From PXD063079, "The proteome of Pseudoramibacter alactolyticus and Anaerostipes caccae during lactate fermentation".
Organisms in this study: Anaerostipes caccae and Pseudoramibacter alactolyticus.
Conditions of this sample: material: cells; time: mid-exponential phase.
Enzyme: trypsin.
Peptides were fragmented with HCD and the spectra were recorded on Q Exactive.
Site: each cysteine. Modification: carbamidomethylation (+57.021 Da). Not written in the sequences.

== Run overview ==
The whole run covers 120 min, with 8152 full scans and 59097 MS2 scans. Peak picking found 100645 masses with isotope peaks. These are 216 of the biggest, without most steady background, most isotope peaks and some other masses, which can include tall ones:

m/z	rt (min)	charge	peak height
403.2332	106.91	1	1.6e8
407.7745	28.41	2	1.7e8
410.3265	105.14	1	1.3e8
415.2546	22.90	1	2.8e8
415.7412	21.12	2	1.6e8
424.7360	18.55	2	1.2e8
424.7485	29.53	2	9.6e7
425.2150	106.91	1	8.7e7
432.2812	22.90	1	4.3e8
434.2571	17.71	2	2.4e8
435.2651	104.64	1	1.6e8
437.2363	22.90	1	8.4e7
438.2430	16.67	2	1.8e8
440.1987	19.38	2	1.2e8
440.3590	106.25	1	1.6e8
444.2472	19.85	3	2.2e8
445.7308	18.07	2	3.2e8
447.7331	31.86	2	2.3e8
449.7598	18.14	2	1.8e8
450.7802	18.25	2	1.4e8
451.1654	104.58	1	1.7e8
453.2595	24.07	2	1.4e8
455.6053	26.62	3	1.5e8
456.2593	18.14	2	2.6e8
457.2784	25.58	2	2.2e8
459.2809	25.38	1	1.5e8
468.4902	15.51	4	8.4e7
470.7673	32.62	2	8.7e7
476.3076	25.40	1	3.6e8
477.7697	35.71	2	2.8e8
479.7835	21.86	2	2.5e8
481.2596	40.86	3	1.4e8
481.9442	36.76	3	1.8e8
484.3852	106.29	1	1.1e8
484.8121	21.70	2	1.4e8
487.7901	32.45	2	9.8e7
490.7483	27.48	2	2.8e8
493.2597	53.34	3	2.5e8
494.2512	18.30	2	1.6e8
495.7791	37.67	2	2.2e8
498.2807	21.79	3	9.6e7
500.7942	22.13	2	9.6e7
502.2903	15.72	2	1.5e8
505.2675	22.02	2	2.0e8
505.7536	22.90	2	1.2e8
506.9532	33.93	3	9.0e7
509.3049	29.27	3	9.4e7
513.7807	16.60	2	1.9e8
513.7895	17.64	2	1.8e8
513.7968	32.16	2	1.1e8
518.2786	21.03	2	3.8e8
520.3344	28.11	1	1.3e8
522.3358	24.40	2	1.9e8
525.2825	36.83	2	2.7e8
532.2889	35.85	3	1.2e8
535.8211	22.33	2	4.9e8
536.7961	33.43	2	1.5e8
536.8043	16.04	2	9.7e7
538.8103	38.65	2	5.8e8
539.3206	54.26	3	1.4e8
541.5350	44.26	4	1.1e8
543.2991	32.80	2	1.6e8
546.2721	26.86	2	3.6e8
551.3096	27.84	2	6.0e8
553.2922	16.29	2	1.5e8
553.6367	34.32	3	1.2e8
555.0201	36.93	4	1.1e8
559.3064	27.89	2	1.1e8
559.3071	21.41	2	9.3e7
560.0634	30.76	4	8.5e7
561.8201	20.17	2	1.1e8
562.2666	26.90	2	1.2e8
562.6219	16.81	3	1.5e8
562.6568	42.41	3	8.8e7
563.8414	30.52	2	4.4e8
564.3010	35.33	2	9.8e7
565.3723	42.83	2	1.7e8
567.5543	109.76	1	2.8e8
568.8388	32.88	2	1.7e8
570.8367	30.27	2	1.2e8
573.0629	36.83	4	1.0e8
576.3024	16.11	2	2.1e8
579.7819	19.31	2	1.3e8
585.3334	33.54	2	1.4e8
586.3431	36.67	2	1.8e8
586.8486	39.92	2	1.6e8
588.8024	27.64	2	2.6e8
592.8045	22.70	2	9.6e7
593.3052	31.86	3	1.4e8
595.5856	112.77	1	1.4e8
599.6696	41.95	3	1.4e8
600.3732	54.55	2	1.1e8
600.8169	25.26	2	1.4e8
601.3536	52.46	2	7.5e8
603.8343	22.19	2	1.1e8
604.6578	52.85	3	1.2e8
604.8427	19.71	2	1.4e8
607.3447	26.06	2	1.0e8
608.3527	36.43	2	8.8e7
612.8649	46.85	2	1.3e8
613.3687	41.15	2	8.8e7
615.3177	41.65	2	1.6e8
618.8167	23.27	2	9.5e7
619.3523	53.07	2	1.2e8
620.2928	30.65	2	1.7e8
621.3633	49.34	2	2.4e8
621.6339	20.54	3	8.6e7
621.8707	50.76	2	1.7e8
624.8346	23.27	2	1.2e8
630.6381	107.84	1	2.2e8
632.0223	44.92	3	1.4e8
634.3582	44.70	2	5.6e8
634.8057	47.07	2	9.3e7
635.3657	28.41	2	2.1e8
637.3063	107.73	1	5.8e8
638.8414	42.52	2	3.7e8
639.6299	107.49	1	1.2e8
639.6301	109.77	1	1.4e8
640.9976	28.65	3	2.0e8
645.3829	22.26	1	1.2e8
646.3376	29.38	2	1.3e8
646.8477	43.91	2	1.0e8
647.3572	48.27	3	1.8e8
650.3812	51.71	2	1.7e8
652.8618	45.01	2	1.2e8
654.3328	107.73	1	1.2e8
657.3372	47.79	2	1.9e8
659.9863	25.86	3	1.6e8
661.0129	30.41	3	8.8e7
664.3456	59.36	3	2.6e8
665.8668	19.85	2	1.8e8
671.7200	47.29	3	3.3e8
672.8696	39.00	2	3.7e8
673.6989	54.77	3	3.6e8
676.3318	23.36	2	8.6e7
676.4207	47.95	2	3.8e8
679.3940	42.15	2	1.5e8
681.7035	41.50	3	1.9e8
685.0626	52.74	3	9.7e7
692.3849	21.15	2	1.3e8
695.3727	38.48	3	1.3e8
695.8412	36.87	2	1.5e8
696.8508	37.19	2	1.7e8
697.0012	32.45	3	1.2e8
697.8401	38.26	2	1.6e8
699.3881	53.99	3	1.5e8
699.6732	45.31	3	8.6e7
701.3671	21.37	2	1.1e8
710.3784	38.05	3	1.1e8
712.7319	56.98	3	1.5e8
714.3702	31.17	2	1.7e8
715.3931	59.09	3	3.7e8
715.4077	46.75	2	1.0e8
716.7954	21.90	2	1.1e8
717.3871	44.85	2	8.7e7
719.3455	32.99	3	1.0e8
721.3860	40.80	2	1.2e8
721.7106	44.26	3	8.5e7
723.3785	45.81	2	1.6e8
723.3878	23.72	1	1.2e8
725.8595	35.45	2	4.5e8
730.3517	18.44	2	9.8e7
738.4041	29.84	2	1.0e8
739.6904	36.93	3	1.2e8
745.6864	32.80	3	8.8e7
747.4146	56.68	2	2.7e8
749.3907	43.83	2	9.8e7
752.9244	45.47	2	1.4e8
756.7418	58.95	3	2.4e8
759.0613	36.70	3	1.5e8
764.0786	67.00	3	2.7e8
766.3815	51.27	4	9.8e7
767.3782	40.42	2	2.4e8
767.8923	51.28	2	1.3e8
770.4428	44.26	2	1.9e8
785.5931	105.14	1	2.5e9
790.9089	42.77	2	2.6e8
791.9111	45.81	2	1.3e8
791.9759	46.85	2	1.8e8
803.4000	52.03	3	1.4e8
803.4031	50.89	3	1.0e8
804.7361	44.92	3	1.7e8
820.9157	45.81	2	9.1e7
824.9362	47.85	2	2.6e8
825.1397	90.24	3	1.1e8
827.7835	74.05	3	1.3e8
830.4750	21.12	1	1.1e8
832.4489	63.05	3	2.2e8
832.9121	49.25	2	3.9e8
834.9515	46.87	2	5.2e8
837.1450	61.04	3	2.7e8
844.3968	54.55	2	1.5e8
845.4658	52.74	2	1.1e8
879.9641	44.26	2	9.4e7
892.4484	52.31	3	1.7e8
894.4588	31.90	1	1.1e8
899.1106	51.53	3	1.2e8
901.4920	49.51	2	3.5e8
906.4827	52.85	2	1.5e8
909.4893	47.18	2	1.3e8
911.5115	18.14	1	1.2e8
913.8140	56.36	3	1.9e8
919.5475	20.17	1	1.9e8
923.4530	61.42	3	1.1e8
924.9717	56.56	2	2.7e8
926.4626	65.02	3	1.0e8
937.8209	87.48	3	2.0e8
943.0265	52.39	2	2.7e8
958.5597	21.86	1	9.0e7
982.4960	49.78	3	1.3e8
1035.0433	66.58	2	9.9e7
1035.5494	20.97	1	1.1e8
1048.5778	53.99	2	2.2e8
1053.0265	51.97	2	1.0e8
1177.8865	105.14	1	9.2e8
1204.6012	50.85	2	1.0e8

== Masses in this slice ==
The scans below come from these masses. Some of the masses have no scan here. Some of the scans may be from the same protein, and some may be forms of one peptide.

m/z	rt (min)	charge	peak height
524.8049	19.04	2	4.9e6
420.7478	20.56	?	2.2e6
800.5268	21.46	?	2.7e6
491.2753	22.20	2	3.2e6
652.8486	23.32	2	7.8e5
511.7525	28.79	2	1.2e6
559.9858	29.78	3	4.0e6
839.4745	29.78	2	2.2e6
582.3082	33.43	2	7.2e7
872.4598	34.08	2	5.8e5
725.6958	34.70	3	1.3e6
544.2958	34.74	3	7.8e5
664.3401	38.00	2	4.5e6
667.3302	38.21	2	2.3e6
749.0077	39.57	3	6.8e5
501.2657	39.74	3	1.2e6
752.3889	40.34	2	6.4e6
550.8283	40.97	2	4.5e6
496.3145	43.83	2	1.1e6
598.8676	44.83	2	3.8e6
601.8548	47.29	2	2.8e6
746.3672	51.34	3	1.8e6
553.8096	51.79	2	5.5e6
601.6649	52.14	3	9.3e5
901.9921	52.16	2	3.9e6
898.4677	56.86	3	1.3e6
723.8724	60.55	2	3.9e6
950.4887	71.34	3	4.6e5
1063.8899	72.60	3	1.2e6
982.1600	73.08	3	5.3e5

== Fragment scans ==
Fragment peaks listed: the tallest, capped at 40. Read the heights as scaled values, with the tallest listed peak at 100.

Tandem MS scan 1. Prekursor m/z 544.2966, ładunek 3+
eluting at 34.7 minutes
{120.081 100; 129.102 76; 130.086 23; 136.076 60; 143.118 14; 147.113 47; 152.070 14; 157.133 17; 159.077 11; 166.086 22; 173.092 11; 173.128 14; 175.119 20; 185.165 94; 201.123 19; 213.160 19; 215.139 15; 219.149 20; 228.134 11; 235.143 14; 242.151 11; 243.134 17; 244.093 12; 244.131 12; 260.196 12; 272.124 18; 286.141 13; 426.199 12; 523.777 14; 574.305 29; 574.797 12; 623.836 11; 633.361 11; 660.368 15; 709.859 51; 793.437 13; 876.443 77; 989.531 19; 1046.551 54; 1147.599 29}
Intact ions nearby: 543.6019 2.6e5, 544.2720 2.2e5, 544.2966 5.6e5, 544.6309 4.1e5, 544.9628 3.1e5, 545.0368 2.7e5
Best candidate: VIGDVTGLSEDLREK
Chance of being right: 0.99
Source protein: Isoprenyl transferase (uppS, B0MD59, Anaerostipes caccae)
Peak identities: 185.165: a2; 876.443: y7; 129.102: y1-H2O; 1046.551: y9; 709.859: y13^2; 147.113: y1; 574.305: y10^2; 1147.599: y10; 130.086: y1-NH3; 989.531: y8; 213.160: b2; 201.123: internal-VT; 272.124: internal-GDV; 660.368: y5; 173.128: internal-VT-CO; 523.777: y9^2; 286.141: internal-IGD; 159.077: internal-TG; 623.836: y11^2

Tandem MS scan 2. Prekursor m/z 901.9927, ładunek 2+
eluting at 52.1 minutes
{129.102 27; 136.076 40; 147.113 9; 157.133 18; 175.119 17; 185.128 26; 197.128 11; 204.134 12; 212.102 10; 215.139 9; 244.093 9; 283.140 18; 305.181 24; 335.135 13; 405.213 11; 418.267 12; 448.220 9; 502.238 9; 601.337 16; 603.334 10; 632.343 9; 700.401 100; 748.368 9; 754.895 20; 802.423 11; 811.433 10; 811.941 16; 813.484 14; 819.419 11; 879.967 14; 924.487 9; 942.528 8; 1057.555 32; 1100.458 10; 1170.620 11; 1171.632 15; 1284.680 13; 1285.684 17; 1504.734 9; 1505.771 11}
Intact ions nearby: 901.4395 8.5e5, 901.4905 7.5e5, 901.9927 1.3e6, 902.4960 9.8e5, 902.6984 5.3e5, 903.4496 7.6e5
Best candidate: IAIGYNLDEIPNAITGK selected as M+1
Chance of being right: 0.99
Source protein: Carbamoyl phosphate synthase large chain (carB, B0M8Z5, Anaerostipes caccae)
Peak identities: 700.401: y7; 136.076: Imm-Y; 1057.555: y10; 129.102: y1-H2O; 185.128: b2; 305.181: y3; 157.133: a2; 283.140: internal-PNA; 1285.684: y12 M+1; 813.484: y8; 335.135: internal-GYN; 1284.680: y12; 204.134: y2; 418.267: y4; 405.213: internal-AIGY; 197.128: internal-IT-H2O; 212.102: internal-PN; 215.139: internal-IT; 448.220: internal-IGYN; 147.113: y1; 632.343: b6; 942.528: y9

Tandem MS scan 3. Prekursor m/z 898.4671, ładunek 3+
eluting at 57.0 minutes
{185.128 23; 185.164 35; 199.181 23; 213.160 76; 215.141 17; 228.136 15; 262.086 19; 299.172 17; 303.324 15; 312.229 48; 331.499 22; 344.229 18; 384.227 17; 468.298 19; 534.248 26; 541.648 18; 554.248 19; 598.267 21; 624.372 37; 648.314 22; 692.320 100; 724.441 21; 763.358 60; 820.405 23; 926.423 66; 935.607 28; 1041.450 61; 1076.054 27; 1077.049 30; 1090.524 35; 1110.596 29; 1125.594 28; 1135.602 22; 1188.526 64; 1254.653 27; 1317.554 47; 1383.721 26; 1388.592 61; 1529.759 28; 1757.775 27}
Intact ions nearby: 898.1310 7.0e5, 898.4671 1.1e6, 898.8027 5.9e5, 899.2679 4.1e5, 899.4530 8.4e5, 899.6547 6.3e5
Best candidate: VLVIGSGPIVIGQAAEFDYAGTQACR selected as M+1
Chance of being right: 0.90
Source protein: Carbamoyl phosphate synthase large chain (carB, B0M8Z5, Anaerostipes caccae)
Peak identities: 692.320: y6; 213.160: b2; 926.423: y8; 1188.526: y10; 1388.592: y12; 1041.450: y9; 763.358: y7; 312.229: b3; 1317.554: y11; 185.164: a2; 935.607: b10; 1757.775: y16; 534.248: y4; 299.172: internal-IGQ

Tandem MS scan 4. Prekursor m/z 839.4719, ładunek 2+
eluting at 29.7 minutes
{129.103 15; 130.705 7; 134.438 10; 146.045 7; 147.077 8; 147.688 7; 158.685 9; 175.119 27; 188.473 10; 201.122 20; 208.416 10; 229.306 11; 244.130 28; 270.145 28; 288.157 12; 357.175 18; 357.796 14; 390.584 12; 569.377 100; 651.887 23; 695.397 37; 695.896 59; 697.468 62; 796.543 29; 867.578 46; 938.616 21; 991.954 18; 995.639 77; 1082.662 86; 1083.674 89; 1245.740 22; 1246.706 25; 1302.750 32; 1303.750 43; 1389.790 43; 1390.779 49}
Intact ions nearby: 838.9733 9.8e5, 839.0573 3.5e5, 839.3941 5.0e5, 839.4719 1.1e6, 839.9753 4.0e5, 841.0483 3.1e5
Best candidate: SSISGYSGAAVKPIALR selected as M+1
Chance of being right: 0.99
Source protein: Dihydroorotate dehydrogenase B (NAD(+)), catalytic subunit (ANACAC_02954, B0MHJ2, Anaerostipes caccae)
Peak identities: 569.377: y5; 1083.674: y11 M+1; 1082.662: y11; 995.639: y10; 697.468: y6; 695.896: y14^2 M+1; 867.578: y8; 1389.790: y14; 1303.750: y13 M+1; 695.397: y14^2; 1302.750: y13; 796.543: y7; 270.145: b3-H2O; 175.119: y1; 651.887: y13^2; 1245.740: y12; 938.616: y9; 201.122: internal-SI; 357.175: b4-H2O; 288.157: b3; 147.077: a2

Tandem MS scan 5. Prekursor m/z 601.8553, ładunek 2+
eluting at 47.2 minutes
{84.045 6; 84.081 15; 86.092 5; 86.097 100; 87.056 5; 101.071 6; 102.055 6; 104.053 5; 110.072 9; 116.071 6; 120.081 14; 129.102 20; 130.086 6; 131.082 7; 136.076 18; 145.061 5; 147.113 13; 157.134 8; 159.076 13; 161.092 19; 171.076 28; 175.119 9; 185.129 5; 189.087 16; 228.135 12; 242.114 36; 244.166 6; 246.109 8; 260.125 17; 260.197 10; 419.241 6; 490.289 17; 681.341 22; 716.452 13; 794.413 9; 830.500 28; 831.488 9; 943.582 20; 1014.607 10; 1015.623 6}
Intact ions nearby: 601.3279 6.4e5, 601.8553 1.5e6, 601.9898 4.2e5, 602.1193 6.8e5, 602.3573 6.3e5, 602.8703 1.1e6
Best candidate: TSALNIITELK
Chance of being right: 0.99
Source protein: Carbamoyl phosphate synthase large chain (carB, B0M8Z5, Anaerostipes caccae)
Peak identities: 86.097: Imm-L/I; 242.114: b3-H2O; 830.500: y7; 171.076: b2-H2O; 943.582: y8; 129.102: y1-H2O; 161.092: a2; 490.289: y4; 260.125: b3; 189.087: b2; 84.081: Imm-K-NH3; 159.076: internal-SA; 147.113: y1; 716.452: y6; 228.135: internal-LN; 260.197: y2; 157.134: internal-AL-CO; 131.082: internal-SA-CO; 84.045: Imm-E-H2O; 102.055: Imm-E; 130.086: y1-NH3; 87.056: Imm-N; 185.129: internal-AL

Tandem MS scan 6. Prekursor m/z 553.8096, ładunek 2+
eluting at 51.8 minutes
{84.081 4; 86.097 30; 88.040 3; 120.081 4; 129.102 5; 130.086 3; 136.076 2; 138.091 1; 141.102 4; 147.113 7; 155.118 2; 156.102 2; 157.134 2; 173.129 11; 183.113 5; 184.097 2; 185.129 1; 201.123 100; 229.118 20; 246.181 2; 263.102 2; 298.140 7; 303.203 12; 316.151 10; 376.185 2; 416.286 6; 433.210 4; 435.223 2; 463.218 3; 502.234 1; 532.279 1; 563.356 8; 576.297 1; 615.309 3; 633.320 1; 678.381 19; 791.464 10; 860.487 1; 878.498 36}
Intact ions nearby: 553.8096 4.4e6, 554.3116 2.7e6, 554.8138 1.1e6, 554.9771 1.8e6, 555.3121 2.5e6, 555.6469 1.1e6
Best candidate: DLSIDFLGVK
Chance of being right: 0.99
Source protein: Dihydroorotate dehydrogenase B (NAD(+)), catalytic subunit (ANACAC_02954, B0MHJ2, Anaerostipes caccae)
Peak identities: 201.123: a2; 878.498: y8; 86.097: Imm-L/I; 229.118: b2; 678.381: y6; 303.203: y3; 791.464: y7; 316.151: b3; 563.356: y5; 298.140: b3-H2O; 147.113: y1; 416.286: y4; 129.102: y1-H2O; 433.210: internal-DFLG; 84.081: Imm-K-NH3; 120.081: Imm-F; 130.086: y1-NH3; 88.040: a1; 463.218: internal-SIDF; 376.185: internal-IDF; 263.102: internal-DF; 246.181: y2; 860.487: y8-H2O

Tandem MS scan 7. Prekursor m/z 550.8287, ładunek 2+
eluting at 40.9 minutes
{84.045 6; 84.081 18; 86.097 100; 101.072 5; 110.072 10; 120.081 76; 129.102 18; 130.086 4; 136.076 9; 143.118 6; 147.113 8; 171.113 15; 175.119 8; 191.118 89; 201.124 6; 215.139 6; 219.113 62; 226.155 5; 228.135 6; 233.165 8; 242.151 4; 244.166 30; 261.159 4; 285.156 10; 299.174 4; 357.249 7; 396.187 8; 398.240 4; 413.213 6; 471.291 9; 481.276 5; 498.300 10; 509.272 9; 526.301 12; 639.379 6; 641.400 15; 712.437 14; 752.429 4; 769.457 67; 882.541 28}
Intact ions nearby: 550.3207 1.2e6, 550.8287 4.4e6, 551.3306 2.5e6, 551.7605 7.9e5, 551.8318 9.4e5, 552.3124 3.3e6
Best candidate: AFLGAGINLPK
Chance of being right: 0.99
Source protein: Carbamoyl phosphate synthase large chain (carB, B0M8Z5, Anaerostipes caccae)
Peak identities: 86.097: Imm-L/I; 191.118: a2; 120.081: Imm-F; 769.457: y8; 219.113: b2; 244.166: y2; 882.541: y9; 129.102: y1-H2O; 84.081: Imm-K-NH3; 171.113: internal-LG; 641.400: y6; 712.437: y7; 285.156: internal-GIN; 471.291: y4; 147.113: y1; 233.165: internal-FL-CO; 357.249: y3; 228.135: internal-IN; 143.118: internal-LG-CO; 226.155: y2-H2O; 130.086: y1-NH3; 752.429: y8-NH3; 398.240: internal-GINL; 242.151: internal-LGA; 261.159: internal-FL

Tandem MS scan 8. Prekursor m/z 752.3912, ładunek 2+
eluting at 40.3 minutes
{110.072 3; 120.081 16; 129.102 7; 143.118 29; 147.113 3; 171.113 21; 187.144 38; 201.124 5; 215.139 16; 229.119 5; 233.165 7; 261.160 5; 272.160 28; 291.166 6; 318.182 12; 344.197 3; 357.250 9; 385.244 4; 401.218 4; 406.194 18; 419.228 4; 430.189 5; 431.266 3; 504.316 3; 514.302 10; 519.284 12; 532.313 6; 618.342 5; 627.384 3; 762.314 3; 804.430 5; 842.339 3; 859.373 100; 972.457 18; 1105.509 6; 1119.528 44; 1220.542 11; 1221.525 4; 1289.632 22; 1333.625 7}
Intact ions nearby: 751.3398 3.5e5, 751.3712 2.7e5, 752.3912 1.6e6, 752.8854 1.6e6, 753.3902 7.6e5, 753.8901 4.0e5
Best candidate: TIGIFIPNECSPR
Chance of being right: 0.90
Source protein: Dihydroorotate dehydrogenase B (NAD(+)), catalytic subunit (ANACAC_02954, B0MHJ2, Anaerostipes caccae)
Peak identities: 859.373: y7; 1119.528: y9; 187.144: a2; 143.118: internal-IG-CO; 272.160: b3; 1289.632: y11; 171.113: internal-IG; 972.457: y8; 120.081: Imm-F; 215.139: b2; 318.182: internal-GIF; 514.302: b5-H2O; 357.250: a4; 233.165: internal-IF-CO; 532.313: b5; 261.160: internal-IF; 430.189: y7^2; 385.244: b4; 431.266: internal-IGIF; 504.316: a5; 842.339: y7-NH3; 762.314: y6; 627.384: b6-H2O

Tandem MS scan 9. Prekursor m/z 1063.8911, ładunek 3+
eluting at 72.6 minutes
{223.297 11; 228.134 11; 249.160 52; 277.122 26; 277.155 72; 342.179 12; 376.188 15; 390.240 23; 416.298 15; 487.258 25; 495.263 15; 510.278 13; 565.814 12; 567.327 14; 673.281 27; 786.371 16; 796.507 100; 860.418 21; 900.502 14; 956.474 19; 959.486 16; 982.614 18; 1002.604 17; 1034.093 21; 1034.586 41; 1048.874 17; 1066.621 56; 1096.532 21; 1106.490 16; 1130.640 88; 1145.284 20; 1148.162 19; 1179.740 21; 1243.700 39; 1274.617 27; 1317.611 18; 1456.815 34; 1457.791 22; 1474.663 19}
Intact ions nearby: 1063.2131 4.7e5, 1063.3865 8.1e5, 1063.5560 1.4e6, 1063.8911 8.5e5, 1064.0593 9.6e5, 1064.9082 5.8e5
Best candidate: no reliable match

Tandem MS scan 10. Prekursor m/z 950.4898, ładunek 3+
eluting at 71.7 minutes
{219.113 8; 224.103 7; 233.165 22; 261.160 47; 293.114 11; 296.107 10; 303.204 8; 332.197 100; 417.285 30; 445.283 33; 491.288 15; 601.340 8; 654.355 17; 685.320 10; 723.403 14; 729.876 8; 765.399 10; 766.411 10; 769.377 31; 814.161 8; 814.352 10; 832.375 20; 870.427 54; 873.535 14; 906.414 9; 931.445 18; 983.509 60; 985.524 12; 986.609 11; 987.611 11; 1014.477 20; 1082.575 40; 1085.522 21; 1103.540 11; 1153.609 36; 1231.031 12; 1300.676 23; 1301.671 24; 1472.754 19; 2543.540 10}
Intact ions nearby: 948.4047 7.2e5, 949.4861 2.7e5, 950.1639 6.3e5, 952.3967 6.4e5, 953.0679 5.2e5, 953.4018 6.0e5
Best candidate: unassigned
Some peaks fit a peptide that may have been co-isolated: FLAIPSTSGTATEVTAFAVITDYSSGIK (3+, m/z 949.83): 261.160: b2; 332.197: b3; 445.283: b4; 769.377: y7; 983.509: y9; 1082.575: y10; 1153.609: y11; 1300.676: y12; 1472.754: y14

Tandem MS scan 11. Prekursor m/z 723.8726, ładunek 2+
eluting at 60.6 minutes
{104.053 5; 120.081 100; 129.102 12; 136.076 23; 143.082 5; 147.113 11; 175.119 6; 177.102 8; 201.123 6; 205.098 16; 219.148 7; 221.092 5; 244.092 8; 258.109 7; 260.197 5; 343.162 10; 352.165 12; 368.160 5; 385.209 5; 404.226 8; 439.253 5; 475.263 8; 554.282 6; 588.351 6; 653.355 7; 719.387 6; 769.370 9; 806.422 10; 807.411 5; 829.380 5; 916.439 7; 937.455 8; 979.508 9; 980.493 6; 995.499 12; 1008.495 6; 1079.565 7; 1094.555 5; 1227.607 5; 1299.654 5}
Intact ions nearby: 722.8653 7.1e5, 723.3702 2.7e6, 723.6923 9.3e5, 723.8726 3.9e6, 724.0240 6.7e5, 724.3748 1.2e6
Best candidate: FVDLGYEIFSTR
Chance of being right: 0.90
Source protein: Carbamoyl phosphate synthase large chain (carB, B0M8Z5, Anaerostipes caccae)
Peak identities: 120.081: Imm-F; 136.076: Imm-Y; 475.263: b4; 937.455: b8; 219.148: a2; 175.119: y1; 1299.654: y11; 385.209: internal-VDLG

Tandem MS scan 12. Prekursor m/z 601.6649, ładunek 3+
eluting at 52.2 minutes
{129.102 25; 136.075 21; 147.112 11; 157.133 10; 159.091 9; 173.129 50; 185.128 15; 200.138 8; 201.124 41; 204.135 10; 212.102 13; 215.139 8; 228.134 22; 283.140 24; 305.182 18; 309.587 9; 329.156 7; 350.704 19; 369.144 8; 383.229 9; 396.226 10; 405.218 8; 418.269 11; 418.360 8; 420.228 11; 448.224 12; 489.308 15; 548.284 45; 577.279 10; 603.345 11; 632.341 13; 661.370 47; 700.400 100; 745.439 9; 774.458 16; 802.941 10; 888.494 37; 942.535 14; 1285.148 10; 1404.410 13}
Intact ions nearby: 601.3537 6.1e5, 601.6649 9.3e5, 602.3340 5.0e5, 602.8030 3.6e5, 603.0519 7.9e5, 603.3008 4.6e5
Best candidate: IAIGYNLDEIPNAITGK selected as M+1
Chance of being right: 0.99
Source protein: Carbamoyl phosphate synthase large chain (carB, B0M8Z5, Anaerostipes caccae)
Peak identities: 700.400: y7; 201.124: y4-NH3^2; 129.102: y1-H2O; 283.140: internal-PNA; 228.134: internal-NL; 136.075: Imm-Y; 350.704: y7^2; 305.182: y3; 489.308: y5; 185.128: b2; 942.535: y9; 632.341: b6; 212.102: internal-PN; 603.345: y6; 418.269: y4; 147.112: y1; 396.226: internal-IPNA; 204.135: y2; 157.133: a2; 745.439: b7; 200.138: internal-NL-CO; 215.139: internal-IT

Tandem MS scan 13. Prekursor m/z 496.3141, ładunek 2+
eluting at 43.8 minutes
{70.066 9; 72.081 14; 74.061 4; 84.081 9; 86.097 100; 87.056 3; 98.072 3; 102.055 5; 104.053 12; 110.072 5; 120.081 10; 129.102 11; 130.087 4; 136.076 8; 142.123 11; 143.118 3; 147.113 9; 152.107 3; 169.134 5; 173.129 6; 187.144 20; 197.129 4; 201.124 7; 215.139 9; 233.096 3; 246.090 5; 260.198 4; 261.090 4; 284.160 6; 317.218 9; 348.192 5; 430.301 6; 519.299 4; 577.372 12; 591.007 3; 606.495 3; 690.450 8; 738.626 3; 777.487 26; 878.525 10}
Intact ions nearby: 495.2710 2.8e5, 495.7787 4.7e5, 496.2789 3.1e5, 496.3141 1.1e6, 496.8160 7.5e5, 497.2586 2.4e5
Best candidate: LTSIFIGLK
Chance of being right: 0.99
Source protein: GmrSD restriction endonucleases N-terminal domain-containing protein (ANACAC_00715, B0MAY9, Anaerostipes caccae)
Peak identities: 86.097: Imm-L/I; 777.487: y7; 187.144: a2; 577.372: y5; 129.102: y1-H2O; 878.525: y8; 120.081: Imm-F; 317.218: y3; 215.139: b2; 147.113: y1; 84.081: Imm-K-NH3; 690.450: y6; 201.124: internal-SI; 430.301: y4; 284.160: b3-H2O; 173.129: internal-SI-CO; 348.192: internal-SIF; 74.061: Imm-T; 130.087: y1-NH3; 197.129: b2-H2O; 260.198: y2

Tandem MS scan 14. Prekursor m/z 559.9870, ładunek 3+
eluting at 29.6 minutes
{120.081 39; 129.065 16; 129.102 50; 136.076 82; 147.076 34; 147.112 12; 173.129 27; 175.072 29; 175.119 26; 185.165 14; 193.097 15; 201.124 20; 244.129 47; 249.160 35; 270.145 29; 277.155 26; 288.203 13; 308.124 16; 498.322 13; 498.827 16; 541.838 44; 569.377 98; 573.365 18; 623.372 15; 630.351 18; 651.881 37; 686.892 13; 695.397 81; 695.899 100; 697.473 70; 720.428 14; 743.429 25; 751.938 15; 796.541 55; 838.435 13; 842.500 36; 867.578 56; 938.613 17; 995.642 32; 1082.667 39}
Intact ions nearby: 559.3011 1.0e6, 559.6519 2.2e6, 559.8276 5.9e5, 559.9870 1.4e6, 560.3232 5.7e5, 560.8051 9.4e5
Best candidate: SSISGYSGAAVKPIALR selected as M+1
Chance of being right: 0.99
Source protein: Dihydroorotate dehydrogenase B (NAD(+)), catalytic subunit (ANACAC_02954, B0MHJ2, Anaerostipes caccae)
Peak identities: 695.899: y14^2 M+1; 569.377: y5; 136.076: Imm-Y; 695.397: y14^2; 697.473: y6; 867.578: y8; 796.541: y7; 541.838: y11^2; 1082.667: y11; 651.881: y13^2; 147.076: a2; 995.642: y10; 175.072: b2; 270.145: b3-H2O; 173.129: internal-SI-CO; 175.119: y1; 743.429: y15-NH3^2; 201.124: internal-SI; 938.613: y9; 498.827: y10^2 M+1; 308.124: internal-SGY; 129.065: internal-GA; 623.372: y12^2; 751.938: y15^2; 498.322: y10^2; 288.203: y2

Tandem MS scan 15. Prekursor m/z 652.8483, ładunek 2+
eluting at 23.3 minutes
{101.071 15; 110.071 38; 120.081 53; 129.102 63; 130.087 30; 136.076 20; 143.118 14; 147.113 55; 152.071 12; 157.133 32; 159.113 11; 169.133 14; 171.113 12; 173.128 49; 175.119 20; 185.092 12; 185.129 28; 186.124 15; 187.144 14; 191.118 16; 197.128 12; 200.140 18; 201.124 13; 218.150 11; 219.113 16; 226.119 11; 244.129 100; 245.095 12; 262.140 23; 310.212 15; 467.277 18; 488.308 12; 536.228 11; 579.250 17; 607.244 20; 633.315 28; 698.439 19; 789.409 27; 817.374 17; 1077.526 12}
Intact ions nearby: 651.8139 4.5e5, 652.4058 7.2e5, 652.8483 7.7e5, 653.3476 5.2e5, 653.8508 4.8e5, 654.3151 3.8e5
Best candidate: (pyro)-QTQEHPILIDK
Chance of being right: 0.90
Source protein: Carbamoyl phosphate synthase large chain (carB, B0M8Z5, Anaerostipes caccae)
Peak identities: 244.129: y2-H2O; 129.102: y1-H2O; 147.113: y1; 110.071: Imm-H; 130.087: y1-NH3; 262.140: y2; 607.244: b5; 698.439: y6; 817.374: b7; 579.250: a5; 101.071: Imm-Q; 185.092: a2; 488.308: y4

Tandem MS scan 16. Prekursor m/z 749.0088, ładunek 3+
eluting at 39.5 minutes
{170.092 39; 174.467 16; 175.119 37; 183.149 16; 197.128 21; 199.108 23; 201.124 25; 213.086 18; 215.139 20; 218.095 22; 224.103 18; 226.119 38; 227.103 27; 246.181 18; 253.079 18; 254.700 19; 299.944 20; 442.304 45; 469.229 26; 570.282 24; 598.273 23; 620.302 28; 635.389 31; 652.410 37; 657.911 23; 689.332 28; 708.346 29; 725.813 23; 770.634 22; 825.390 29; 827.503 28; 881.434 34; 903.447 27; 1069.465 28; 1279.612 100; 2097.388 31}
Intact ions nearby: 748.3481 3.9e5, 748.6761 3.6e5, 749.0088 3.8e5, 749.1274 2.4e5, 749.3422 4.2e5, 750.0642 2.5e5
Best candidate: NMEM(ox)ISDKPLEDNLEYMR selected as M+1
Chance of being right: 0.65
Other contenders: NM(ox)EMISDKPLEDNLEYMR selected as M+1 (confidence 0.20)
Source protein: Dihydroorotate dehydrogenase B (NAD(+)), catalytic subunit (ANACAC_02954, B0MHJ2, Anaerostipes caccae)
Peak identities for the first candidate: 1279.612: y10; 175.119: y1; 825.390: y6; 1069.465: y8; 469.229: y3; 598.273: y4; 218.095: a2

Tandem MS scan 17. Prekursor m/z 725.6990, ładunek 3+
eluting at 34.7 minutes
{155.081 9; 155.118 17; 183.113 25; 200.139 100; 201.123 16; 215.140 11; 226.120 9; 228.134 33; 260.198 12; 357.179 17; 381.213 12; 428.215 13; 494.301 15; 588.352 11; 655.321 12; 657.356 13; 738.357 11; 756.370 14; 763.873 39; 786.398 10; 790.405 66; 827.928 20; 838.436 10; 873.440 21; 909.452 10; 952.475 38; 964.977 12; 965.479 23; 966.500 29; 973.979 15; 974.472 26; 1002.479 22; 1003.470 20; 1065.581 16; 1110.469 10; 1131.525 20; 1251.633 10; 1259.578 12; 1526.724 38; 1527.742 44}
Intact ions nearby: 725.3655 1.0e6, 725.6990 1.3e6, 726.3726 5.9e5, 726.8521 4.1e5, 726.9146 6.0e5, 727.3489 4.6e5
Best candidate: NLEYKPGLQEESEYYAIK selected as M+1
Chance of being right: 0.99
Source protein: Carbamoyl phosphate synthase large chain (carB, B0M8Z5, Anaerostipes caccae)
Peak identities: 200.139: a2; 763.873: y13^2; 1526.724: y13; 228.134: b2; 974.472: y16^2 M+1; 965.479: y16-NH3^2; 1002.479: y8; 873.440: y7; 1131.525: y9; 827.928: y14^2; 357.179: b3; 494.301: y4; 973.979: y16^2; 657.356: y5; 428.215: y7-H2O^2; 964.977: y16-H2O^2; 1259.578: y10; 260.198: y2; 909.452: y15^2; 786.398: y6; 155.081: internal-PG

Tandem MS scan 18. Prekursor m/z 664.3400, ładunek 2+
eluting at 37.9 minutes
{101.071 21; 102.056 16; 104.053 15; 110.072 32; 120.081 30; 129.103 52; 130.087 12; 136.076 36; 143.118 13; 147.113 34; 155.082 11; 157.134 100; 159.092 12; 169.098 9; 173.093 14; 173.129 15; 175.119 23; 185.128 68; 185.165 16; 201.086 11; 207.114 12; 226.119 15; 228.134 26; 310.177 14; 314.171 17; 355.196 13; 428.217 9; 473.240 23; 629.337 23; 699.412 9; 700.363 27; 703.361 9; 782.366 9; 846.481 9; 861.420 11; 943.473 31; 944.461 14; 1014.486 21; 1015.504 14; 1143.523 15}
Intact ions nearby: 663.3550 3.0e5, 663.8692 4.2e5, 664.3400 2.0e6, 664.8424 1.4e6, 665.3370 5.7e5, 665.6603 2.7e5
Best candidate: ALEAGWAGVYYK
Chance of being right: 0.95
Source protein: Dihydroorotate dehydrogenase B (NAD(+)), catalytic subunit (ANACAC_02954, B0MHJ2, Anaerostipes caccae)
Peak identities: 157.134: a2; 185.128: b2; 129.103: y1-H2O; 136.076: Imm-Y; 147.113: y1; 943.473: y8; 700.363: y6; 228.134: internal-AGV; 473.240: y3; 629.337: y5; 314.171: b3; 102.056: Imm-E; 310.177: y2; 173.093: internal-EA-CO; 130.087: y1-NH3; 159.092: Imm-W; 201.086: internal-EA

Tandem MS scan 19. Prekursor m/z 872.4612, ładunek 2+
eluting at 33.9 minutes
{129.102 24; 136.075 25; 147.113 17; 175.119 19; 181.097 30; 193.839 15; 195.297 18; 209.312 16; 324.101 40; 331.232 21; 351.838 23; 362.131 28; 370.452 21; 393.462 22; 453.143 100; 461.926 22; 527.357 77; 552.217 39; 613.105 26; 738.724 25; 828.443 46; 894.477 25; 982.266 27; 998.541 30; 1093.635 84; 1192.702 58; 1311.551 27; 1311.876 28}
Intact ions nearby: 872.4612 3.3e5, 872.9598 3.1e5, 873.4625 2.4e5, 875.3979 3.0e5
Best candidate: YCEVVSGATHLPVIAK
Chance of being right: 0.90
Source protein: Dihydroorotate dehydrogenase B (NAD(+)), catalytic subunit (ANACAC_02954, B0MHJ2, Anaerostipes caccae)
Peak identities: 453.143: b3; 1093.635: y11; 527.357: y5; 1192.702: y12; 324.101: b2; 552.217: b4; 136.075: Imm-Y; 129.102: y1-H2O; 331.232: y3; 147.113: y1

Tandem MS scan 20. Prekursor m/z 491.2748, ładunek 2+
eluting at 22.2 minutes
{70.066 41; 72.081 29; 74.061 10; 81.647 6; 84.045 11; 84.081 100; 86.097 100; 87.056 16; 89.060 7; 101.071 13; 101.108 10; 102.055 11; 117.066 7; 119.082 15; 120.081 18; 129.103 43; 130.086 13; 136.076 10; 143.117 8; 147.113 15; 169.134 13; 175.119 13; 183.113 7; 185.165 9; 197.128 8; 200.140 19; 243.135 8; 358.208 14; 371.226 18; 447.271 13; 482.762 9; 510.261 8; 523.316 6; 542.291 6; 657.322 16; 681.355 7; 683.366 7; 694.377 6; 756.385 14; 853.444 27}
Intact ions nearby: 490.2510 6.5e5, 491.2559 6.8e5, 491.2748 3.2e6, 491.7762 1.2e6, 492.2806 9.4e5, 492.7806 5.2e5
Best candidate: KPVFSFEK
Chance of being right: 0.99
Source protein: Carbamoyl phosphate synthase large chain (carB, B0M8Z5, Anaerostipes caccae)
Peak identities: 84.081: Imm-K-NH3; 129.103: y1-H2O; 70.066: Imm-P; 72.081: Imm-V; 853.444: y7; 120.081: Imm-F; 657.322: y5; 147.113: y1; 756.385: y6; 130.086: y1-NH3; 84.045: Imm-E-H2O; 102.055: Imm-E; 101.108: a1; 482.762: parent-NH3^2; 510.261: y4; 542.291: b5-NH3

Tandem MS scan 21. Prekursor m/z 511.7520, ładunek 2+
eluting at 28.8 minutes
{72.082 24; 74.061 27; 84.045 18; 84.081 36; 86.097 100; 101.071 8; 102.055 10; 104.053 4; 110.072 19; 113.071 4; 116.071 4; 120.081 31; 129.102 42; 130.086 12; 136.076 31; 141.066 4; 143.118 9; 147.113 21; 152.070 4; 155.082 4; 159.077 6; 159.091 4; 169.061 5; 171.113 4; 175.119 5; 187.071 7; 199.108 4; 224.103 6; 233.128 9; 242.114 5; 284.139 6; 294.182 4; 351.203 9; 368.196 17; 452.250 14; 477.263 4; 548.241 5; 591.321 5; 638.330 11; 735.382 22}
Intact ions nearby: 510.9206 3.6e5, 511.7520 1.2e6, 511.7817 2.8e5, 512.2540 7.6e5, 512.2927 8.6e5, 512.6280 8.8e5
Best candidate: EGTPWTGFK
Chance of being right: 0.99
Source protein: Dihydroorotate dehydrogenase B (NAD(+)), catalytic subunit (ANACAC_02954, B0MHJ2, Anaerostipes caccae)
Peak identities: 129.102: y1-H2O; 84.081: Imm-K-NH3; 120.081: Imm-F; 74.061: Imm-T; 735.382: y6; 147.113: y1; 84.045: Imm-E-H2O; 368.196: y6^2; 452.250: y4; 130.086: y1-NH3; 638.330: y5; 102.055: a1; 351.203: y3; 187.071: b2; 159.077: a2; 169.061: b2-H2O; 294.182: y2; 159.091: Imm-W

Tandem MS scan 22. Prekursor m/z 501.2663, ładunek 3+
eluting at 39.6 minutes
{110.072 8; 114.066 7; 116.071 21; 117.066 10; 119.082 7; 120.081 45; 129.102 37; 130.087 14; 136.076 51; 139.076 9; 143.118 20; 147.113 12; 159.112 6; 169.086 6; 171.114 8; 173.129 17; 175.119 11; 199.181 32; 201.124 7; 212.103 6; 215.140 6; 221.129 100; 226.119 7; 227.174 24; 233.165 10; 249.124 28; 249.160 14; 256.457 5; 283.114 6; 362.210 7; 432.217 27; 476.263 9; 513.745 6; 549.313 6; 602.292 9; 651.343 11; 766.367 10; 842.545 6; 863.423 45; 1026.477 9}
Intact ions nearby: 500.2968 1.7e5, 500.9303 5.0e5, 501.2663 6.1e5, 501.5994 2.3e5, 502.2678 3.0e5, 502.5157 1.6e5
Best candidate: TFILYPDFNKDK selected as M+1
Chance of being right: 0.99
Source protein: Dihydroorotate dehydrogenase B (NAD(+)), catalytic subunit (ANACAC_02954, B0MHJ2, Anaerostipes caccae)
Peak identities: 221.129: a2; 136.076: Imm-Y; 120.081: Imm-F; 863.423: y7; 129.102: y1-H2O; 199.181: internal-IL-CO; 249.124: b2; 432.217: y7^2; 227.174: internal-IL; 130.087: y1-NH3; 147.113: y1; 651.343: y5; 766.367: y6; 602.292: internal-PDFNK; 1026.477: y8; 362.210: b3; 513.745: y8^2

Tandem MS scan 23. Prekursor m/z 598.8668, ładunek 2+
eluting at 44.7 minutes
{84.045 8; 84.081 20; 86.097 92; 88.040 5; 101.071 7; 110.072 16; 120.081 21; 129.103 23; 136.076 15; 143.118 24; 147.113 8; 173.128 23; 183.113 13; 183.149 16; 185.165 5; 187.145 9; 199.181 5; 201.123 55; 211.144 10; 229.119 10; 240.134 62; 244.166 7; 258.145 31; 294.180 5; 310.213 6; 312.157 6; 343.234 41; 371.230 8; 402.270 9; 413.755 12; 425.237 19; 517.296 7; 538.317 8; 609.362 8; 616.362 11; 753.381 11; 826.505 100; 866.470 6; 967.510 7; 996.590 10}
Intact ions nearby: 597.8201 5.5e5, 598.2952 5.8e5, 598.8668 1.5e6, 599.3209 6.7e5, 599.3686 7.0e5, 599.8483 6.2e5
Best candidate: VTGIPIVDLAAK
Chance of being right: 0.99
Source protein: Carbamoyl phosphate synthase large chain (carB, B0M8Z5, Anaerostipes caccae)
Peak identities: 826.505: y8; 86.097: Imm-L/I; 240.134: b3-H2O; 201.123: b2; 343.234: a4; 258.145: b3; 173.128: a2; 129.103: y1-H2O; 84.081: Imm-K-NH3; 425.237: internal-PIVD; 183.149: internal-IP-CO; 183.113: b2-H2O; 413.755: y8^2; 616.362: y6; 229.119: internal-DL; 211.144: internal-IP; 402.270: y4; 147.113: y1; 371.230: b4; 609.362: internal-PIVDLA; 517.296: y5; 310.213: internal-PIV; 88.040: Imm-D

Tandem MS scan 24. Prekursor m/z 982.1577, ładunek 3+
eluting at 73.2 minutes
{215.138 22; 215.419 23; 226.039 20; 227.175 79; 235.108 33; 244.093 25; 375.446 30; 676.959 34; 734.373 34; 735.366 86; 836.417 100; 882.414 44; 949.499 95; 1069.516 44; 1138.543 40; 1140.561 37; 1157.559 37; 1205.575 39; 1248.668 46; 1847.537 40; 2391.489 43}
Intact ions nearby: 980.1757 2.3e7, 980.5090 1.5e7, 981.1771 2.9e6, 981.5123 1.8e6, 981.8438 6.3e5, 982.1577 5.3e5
Best candidate: YAIETGVTCLTSLDTADALLTSLESGSR
Chance of being right: 0.60
Source protein: Carbamoyl phosphate synthase large chain (carB, B0M8Z5, Anaerostipes caccae), if the peptide is right
Peak identities: 836.417: y8; 949.499: y9; 735.366: y7; 227.175: internal-LL; 734.373: b7; 235.108: b2; 215.138: internal-LT

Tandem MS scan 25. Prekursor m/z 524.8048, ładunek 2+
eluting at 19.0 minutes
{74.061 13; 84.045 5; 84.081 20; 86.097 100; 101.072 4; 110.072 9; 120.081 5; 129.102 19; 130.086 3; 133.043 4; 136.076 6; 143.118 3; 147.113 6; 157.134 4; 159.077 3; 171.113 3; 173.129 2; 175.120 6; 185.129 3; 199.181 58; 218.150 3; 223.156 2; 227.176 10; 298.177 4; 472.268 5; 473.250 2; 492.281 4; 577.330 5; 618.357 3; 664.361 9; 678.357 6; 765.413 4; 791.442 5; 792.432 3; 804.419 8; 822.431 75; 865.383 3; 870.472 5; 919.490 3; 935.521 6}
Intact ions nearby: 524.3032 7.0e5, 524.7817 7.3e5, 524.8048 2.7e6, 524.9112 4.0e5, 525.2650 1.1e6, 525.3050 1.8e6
Best candidate: LIGTSSTTIR
Chance of being right: 0.99
Source protein: Carbamoyl phosphate synthase large chain (carB, B0M8Z5, Anaerostipes caccae)
Peak identities: 86.097: Imm-L/I; 822.431: y8; 199.181: a2; 74.061: Imm-T; 227.176: b2; 664.361: y6; 804.419: y8-H2O; 935.521: y9; 175.120: y1; 577.330: y5; 472.268: b5; 765.413: y7; 159.077: internal-GT; 171.113: internal-IG; 143.118: internal-IG-CO

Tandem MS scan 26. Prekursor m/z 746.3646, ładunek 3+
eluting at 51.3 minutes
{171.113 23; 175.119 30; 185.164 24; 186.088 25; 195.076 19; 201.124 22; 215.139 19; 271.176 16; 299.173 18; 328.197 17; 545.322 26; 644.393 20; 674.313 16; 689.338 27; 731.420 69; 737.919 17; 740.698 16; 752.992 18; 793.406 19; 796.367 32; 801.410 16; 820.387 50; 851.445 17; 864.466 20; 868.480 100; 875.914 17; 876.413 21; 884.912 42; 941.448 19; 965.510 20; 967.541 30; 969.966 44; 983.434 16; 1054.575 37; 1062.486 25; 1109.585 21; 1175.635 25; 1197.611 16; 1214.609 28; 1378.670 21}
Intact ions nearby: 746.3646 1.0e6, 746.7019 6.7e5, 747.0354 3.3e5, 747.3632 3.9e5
Best candidate: IGQGIEFDYCSVHSVWALR
Chance of being right: 0.99
Source protein: Carbamoyl phosphate synthase large chain (carB, B0M8Z5, Anaerostipes caccae)
Peak identities: 868.480: y7; 731.420: y6; 820.387: y13^2; 969.966: y16^2; 884.912: y14^2; 1054.575: y9; 175.119: y1; 967.541: y8; 1214.609: y10; 689.338: y11^2; 545.322: y4; 186.088: internal-GQ; 1062.486: y18^2; 171.113: b2; 876.413: y14-NH3^2; 644.393: y5; 941.448: y15^2; 299.173: b3; 875.914: y14-H2O^2; 851.445: y7-NH3; 740.698: parent-NH3^3; 271.176: a3

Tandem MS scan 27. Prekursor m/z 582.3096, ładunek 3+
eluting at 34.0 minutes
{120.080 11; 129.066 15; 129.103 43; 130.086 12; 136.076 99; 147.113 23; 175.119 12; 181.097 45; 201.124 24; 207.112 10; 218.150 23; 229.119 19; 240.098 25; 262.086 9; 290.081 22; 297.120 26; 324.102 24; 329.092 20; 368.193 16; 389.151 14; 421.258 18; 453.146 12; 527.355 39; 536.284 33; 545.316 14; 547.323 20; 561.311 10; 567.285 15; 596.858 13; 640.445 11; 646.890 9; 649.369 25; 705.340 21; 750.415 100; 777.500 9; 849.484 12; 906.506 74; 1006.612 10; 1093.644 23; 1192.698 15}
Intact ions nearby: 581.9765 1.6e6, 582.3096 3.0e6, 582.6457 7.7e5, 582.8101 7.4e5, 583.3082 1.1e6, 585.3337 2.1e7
Best candidate: YCEVVSGATHLPVIAK selected as M+1
Chance of being right: 0.99
Source protein: Dihydroorotate dehydrogenase B (NAD(+)), catalytic subunit (ANACAC_02954, B0MHJ2, Anaerostipes caccae)
Peak identities: 136.076: Imm-Y; 129.103: y1-H2O; 527.355: y5; 201.124: y2-NH3; 324.102: b2; 218.150: y2; 147.113: y1; 1093.644: y11; 547.323: y11^2; 1192.698: y12; 389.151: internal-CEV; 596.858: y12^2; 130.086: y1-NH3; 453.146: b3; 640.445: y6; 1006.612: y10; 777.500: y7

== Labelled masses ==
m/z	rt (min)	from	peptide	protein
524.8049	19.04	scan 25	LIGTSSTTIR	carB
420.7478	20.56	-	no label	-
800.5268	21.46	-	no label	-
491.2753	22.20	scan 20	KPVFSFEK	carB
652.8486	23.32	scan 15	(pyro)-QTQEHPILIDK	carB
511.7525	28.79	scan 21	EGTPWTGFK	Dihydroorotate dehydrogenase B (NAD(+)), catalytic subunit (B0MHJ2)
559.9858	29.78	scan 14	SSISGYSGAAVKPIALR selected as M+1	Dihydroorotate dehydrogenase B (NAD(+)), catalytic subunit (B0MHJ2)
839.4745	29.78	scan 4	SSISGYSGAAVKPIALR selected as M+1	Dihydroorotate dehydrogenase B (NAD(+)), catalytic subunit (B0MHJ2)
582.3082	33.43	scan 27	YCEVVSGATHLPVIAK selected as M+1	Dihydroorotate dehydrogenase B (NAD(+)), catalytic subunit (B0MHJ2)
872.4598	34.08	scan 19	YCEVVSGATHLPVIAK	Dihydroorotate dehydrogenase B (NAD(+)), catalytic subunit (B0MHJ2)
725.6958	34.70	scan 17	NLEYKPGLQEESEYYAIK selected as M+1	carB
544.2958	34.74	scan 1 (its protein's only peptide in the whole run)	VIGDVTGLSEDLREK	uppS (rests on one peptide)
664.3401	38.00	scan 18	ALEAGWAGVYYK	Dihydroorotate dehydrogenase B (NAD(+)), catalytic subunit (B0MHJ2)
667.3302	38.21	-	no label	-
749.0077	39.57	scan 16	NMEM(ox)ISDKPLEDNLEYMR selected as M+1 (site uncertain)	Dihydroorotate dehydrogenase B (NAD(+)), catalytic subunit (B0MHJ2)
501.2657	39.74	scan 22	TFILYPDFNKDK selected as M+1	Dihydroorotate dehydrogenase B (NAD(+)), catalytic subunit (B0MHJ2)
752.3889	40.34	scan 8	TIGIFIPNECSPR	Dihydroorotate dehydrogenase B (NAD(+)), catalytic subunit (B0MHJ2)
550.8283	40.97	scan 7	AFLGAGINLPK	carB
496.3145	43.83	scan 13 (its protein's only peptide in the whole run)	LTSIFIGLK	GmrSD restriction endonucleases N-terminal domain-containing protein (B0MAY9) (rests on one peptide)
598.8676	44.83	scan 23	VTGIPIVDLAAK	carB
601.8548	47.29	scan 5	TSALNIITELK	carB
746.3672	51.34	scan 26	IGQGIEFDYCSVHSVWALR	carB
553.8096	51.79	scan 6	DLSIDFLGVK	Dihydroorotate dehydrogenase B (NAD(+)), catalytic subunit (B0MHJ2)
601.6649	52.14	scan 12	IAIGYNLDEIPNAITGK selected as M+1	carB
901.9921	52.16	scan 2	IAIGYNLDEIPNAITGK selected as M+1	carB
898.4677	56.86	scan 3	VLVIGSGPIVIGQAAEFDYAGTQACR selected as M+1	carB
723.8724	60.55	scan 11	FVDLGYEIFSTR	carB
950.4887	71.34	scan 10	no label	-
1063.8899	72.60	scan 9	no label	-
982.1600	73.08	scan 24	YAIETGVTCLTSLDTADALLTSLESGSR (uncertain)	carB, if the peptide is right

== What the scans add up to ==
- Scans 2, 3, 5, 7, 11, 12, 15, 17, 20, 23, 25 and 26: 11 peptides of Carbamoyl phosphate synthase large chain (carB, B0M8Z5, Anaerostipes caccae). These scans cover residues 10-35, 115-124, 266-276, 325-341, 566-584, 738-748, 849-860, 869-894, 926-936 and 959-970 of its 1066 residues. Scan 24 may belong here too.
- Scans 4, 6, 8, 14, 16, 18, 19, 21, 22 and 27: 8 peptides of Dihydroorotate dehydrogenase B (NAD(+)), catalytic subunit (ANACAC_02954, B0MHJ2, Anaerostipes caccae). These scans cover residues 19-28, 50-74, 81-107, 173-188, 238-254 and 346-357 of its 431 residues.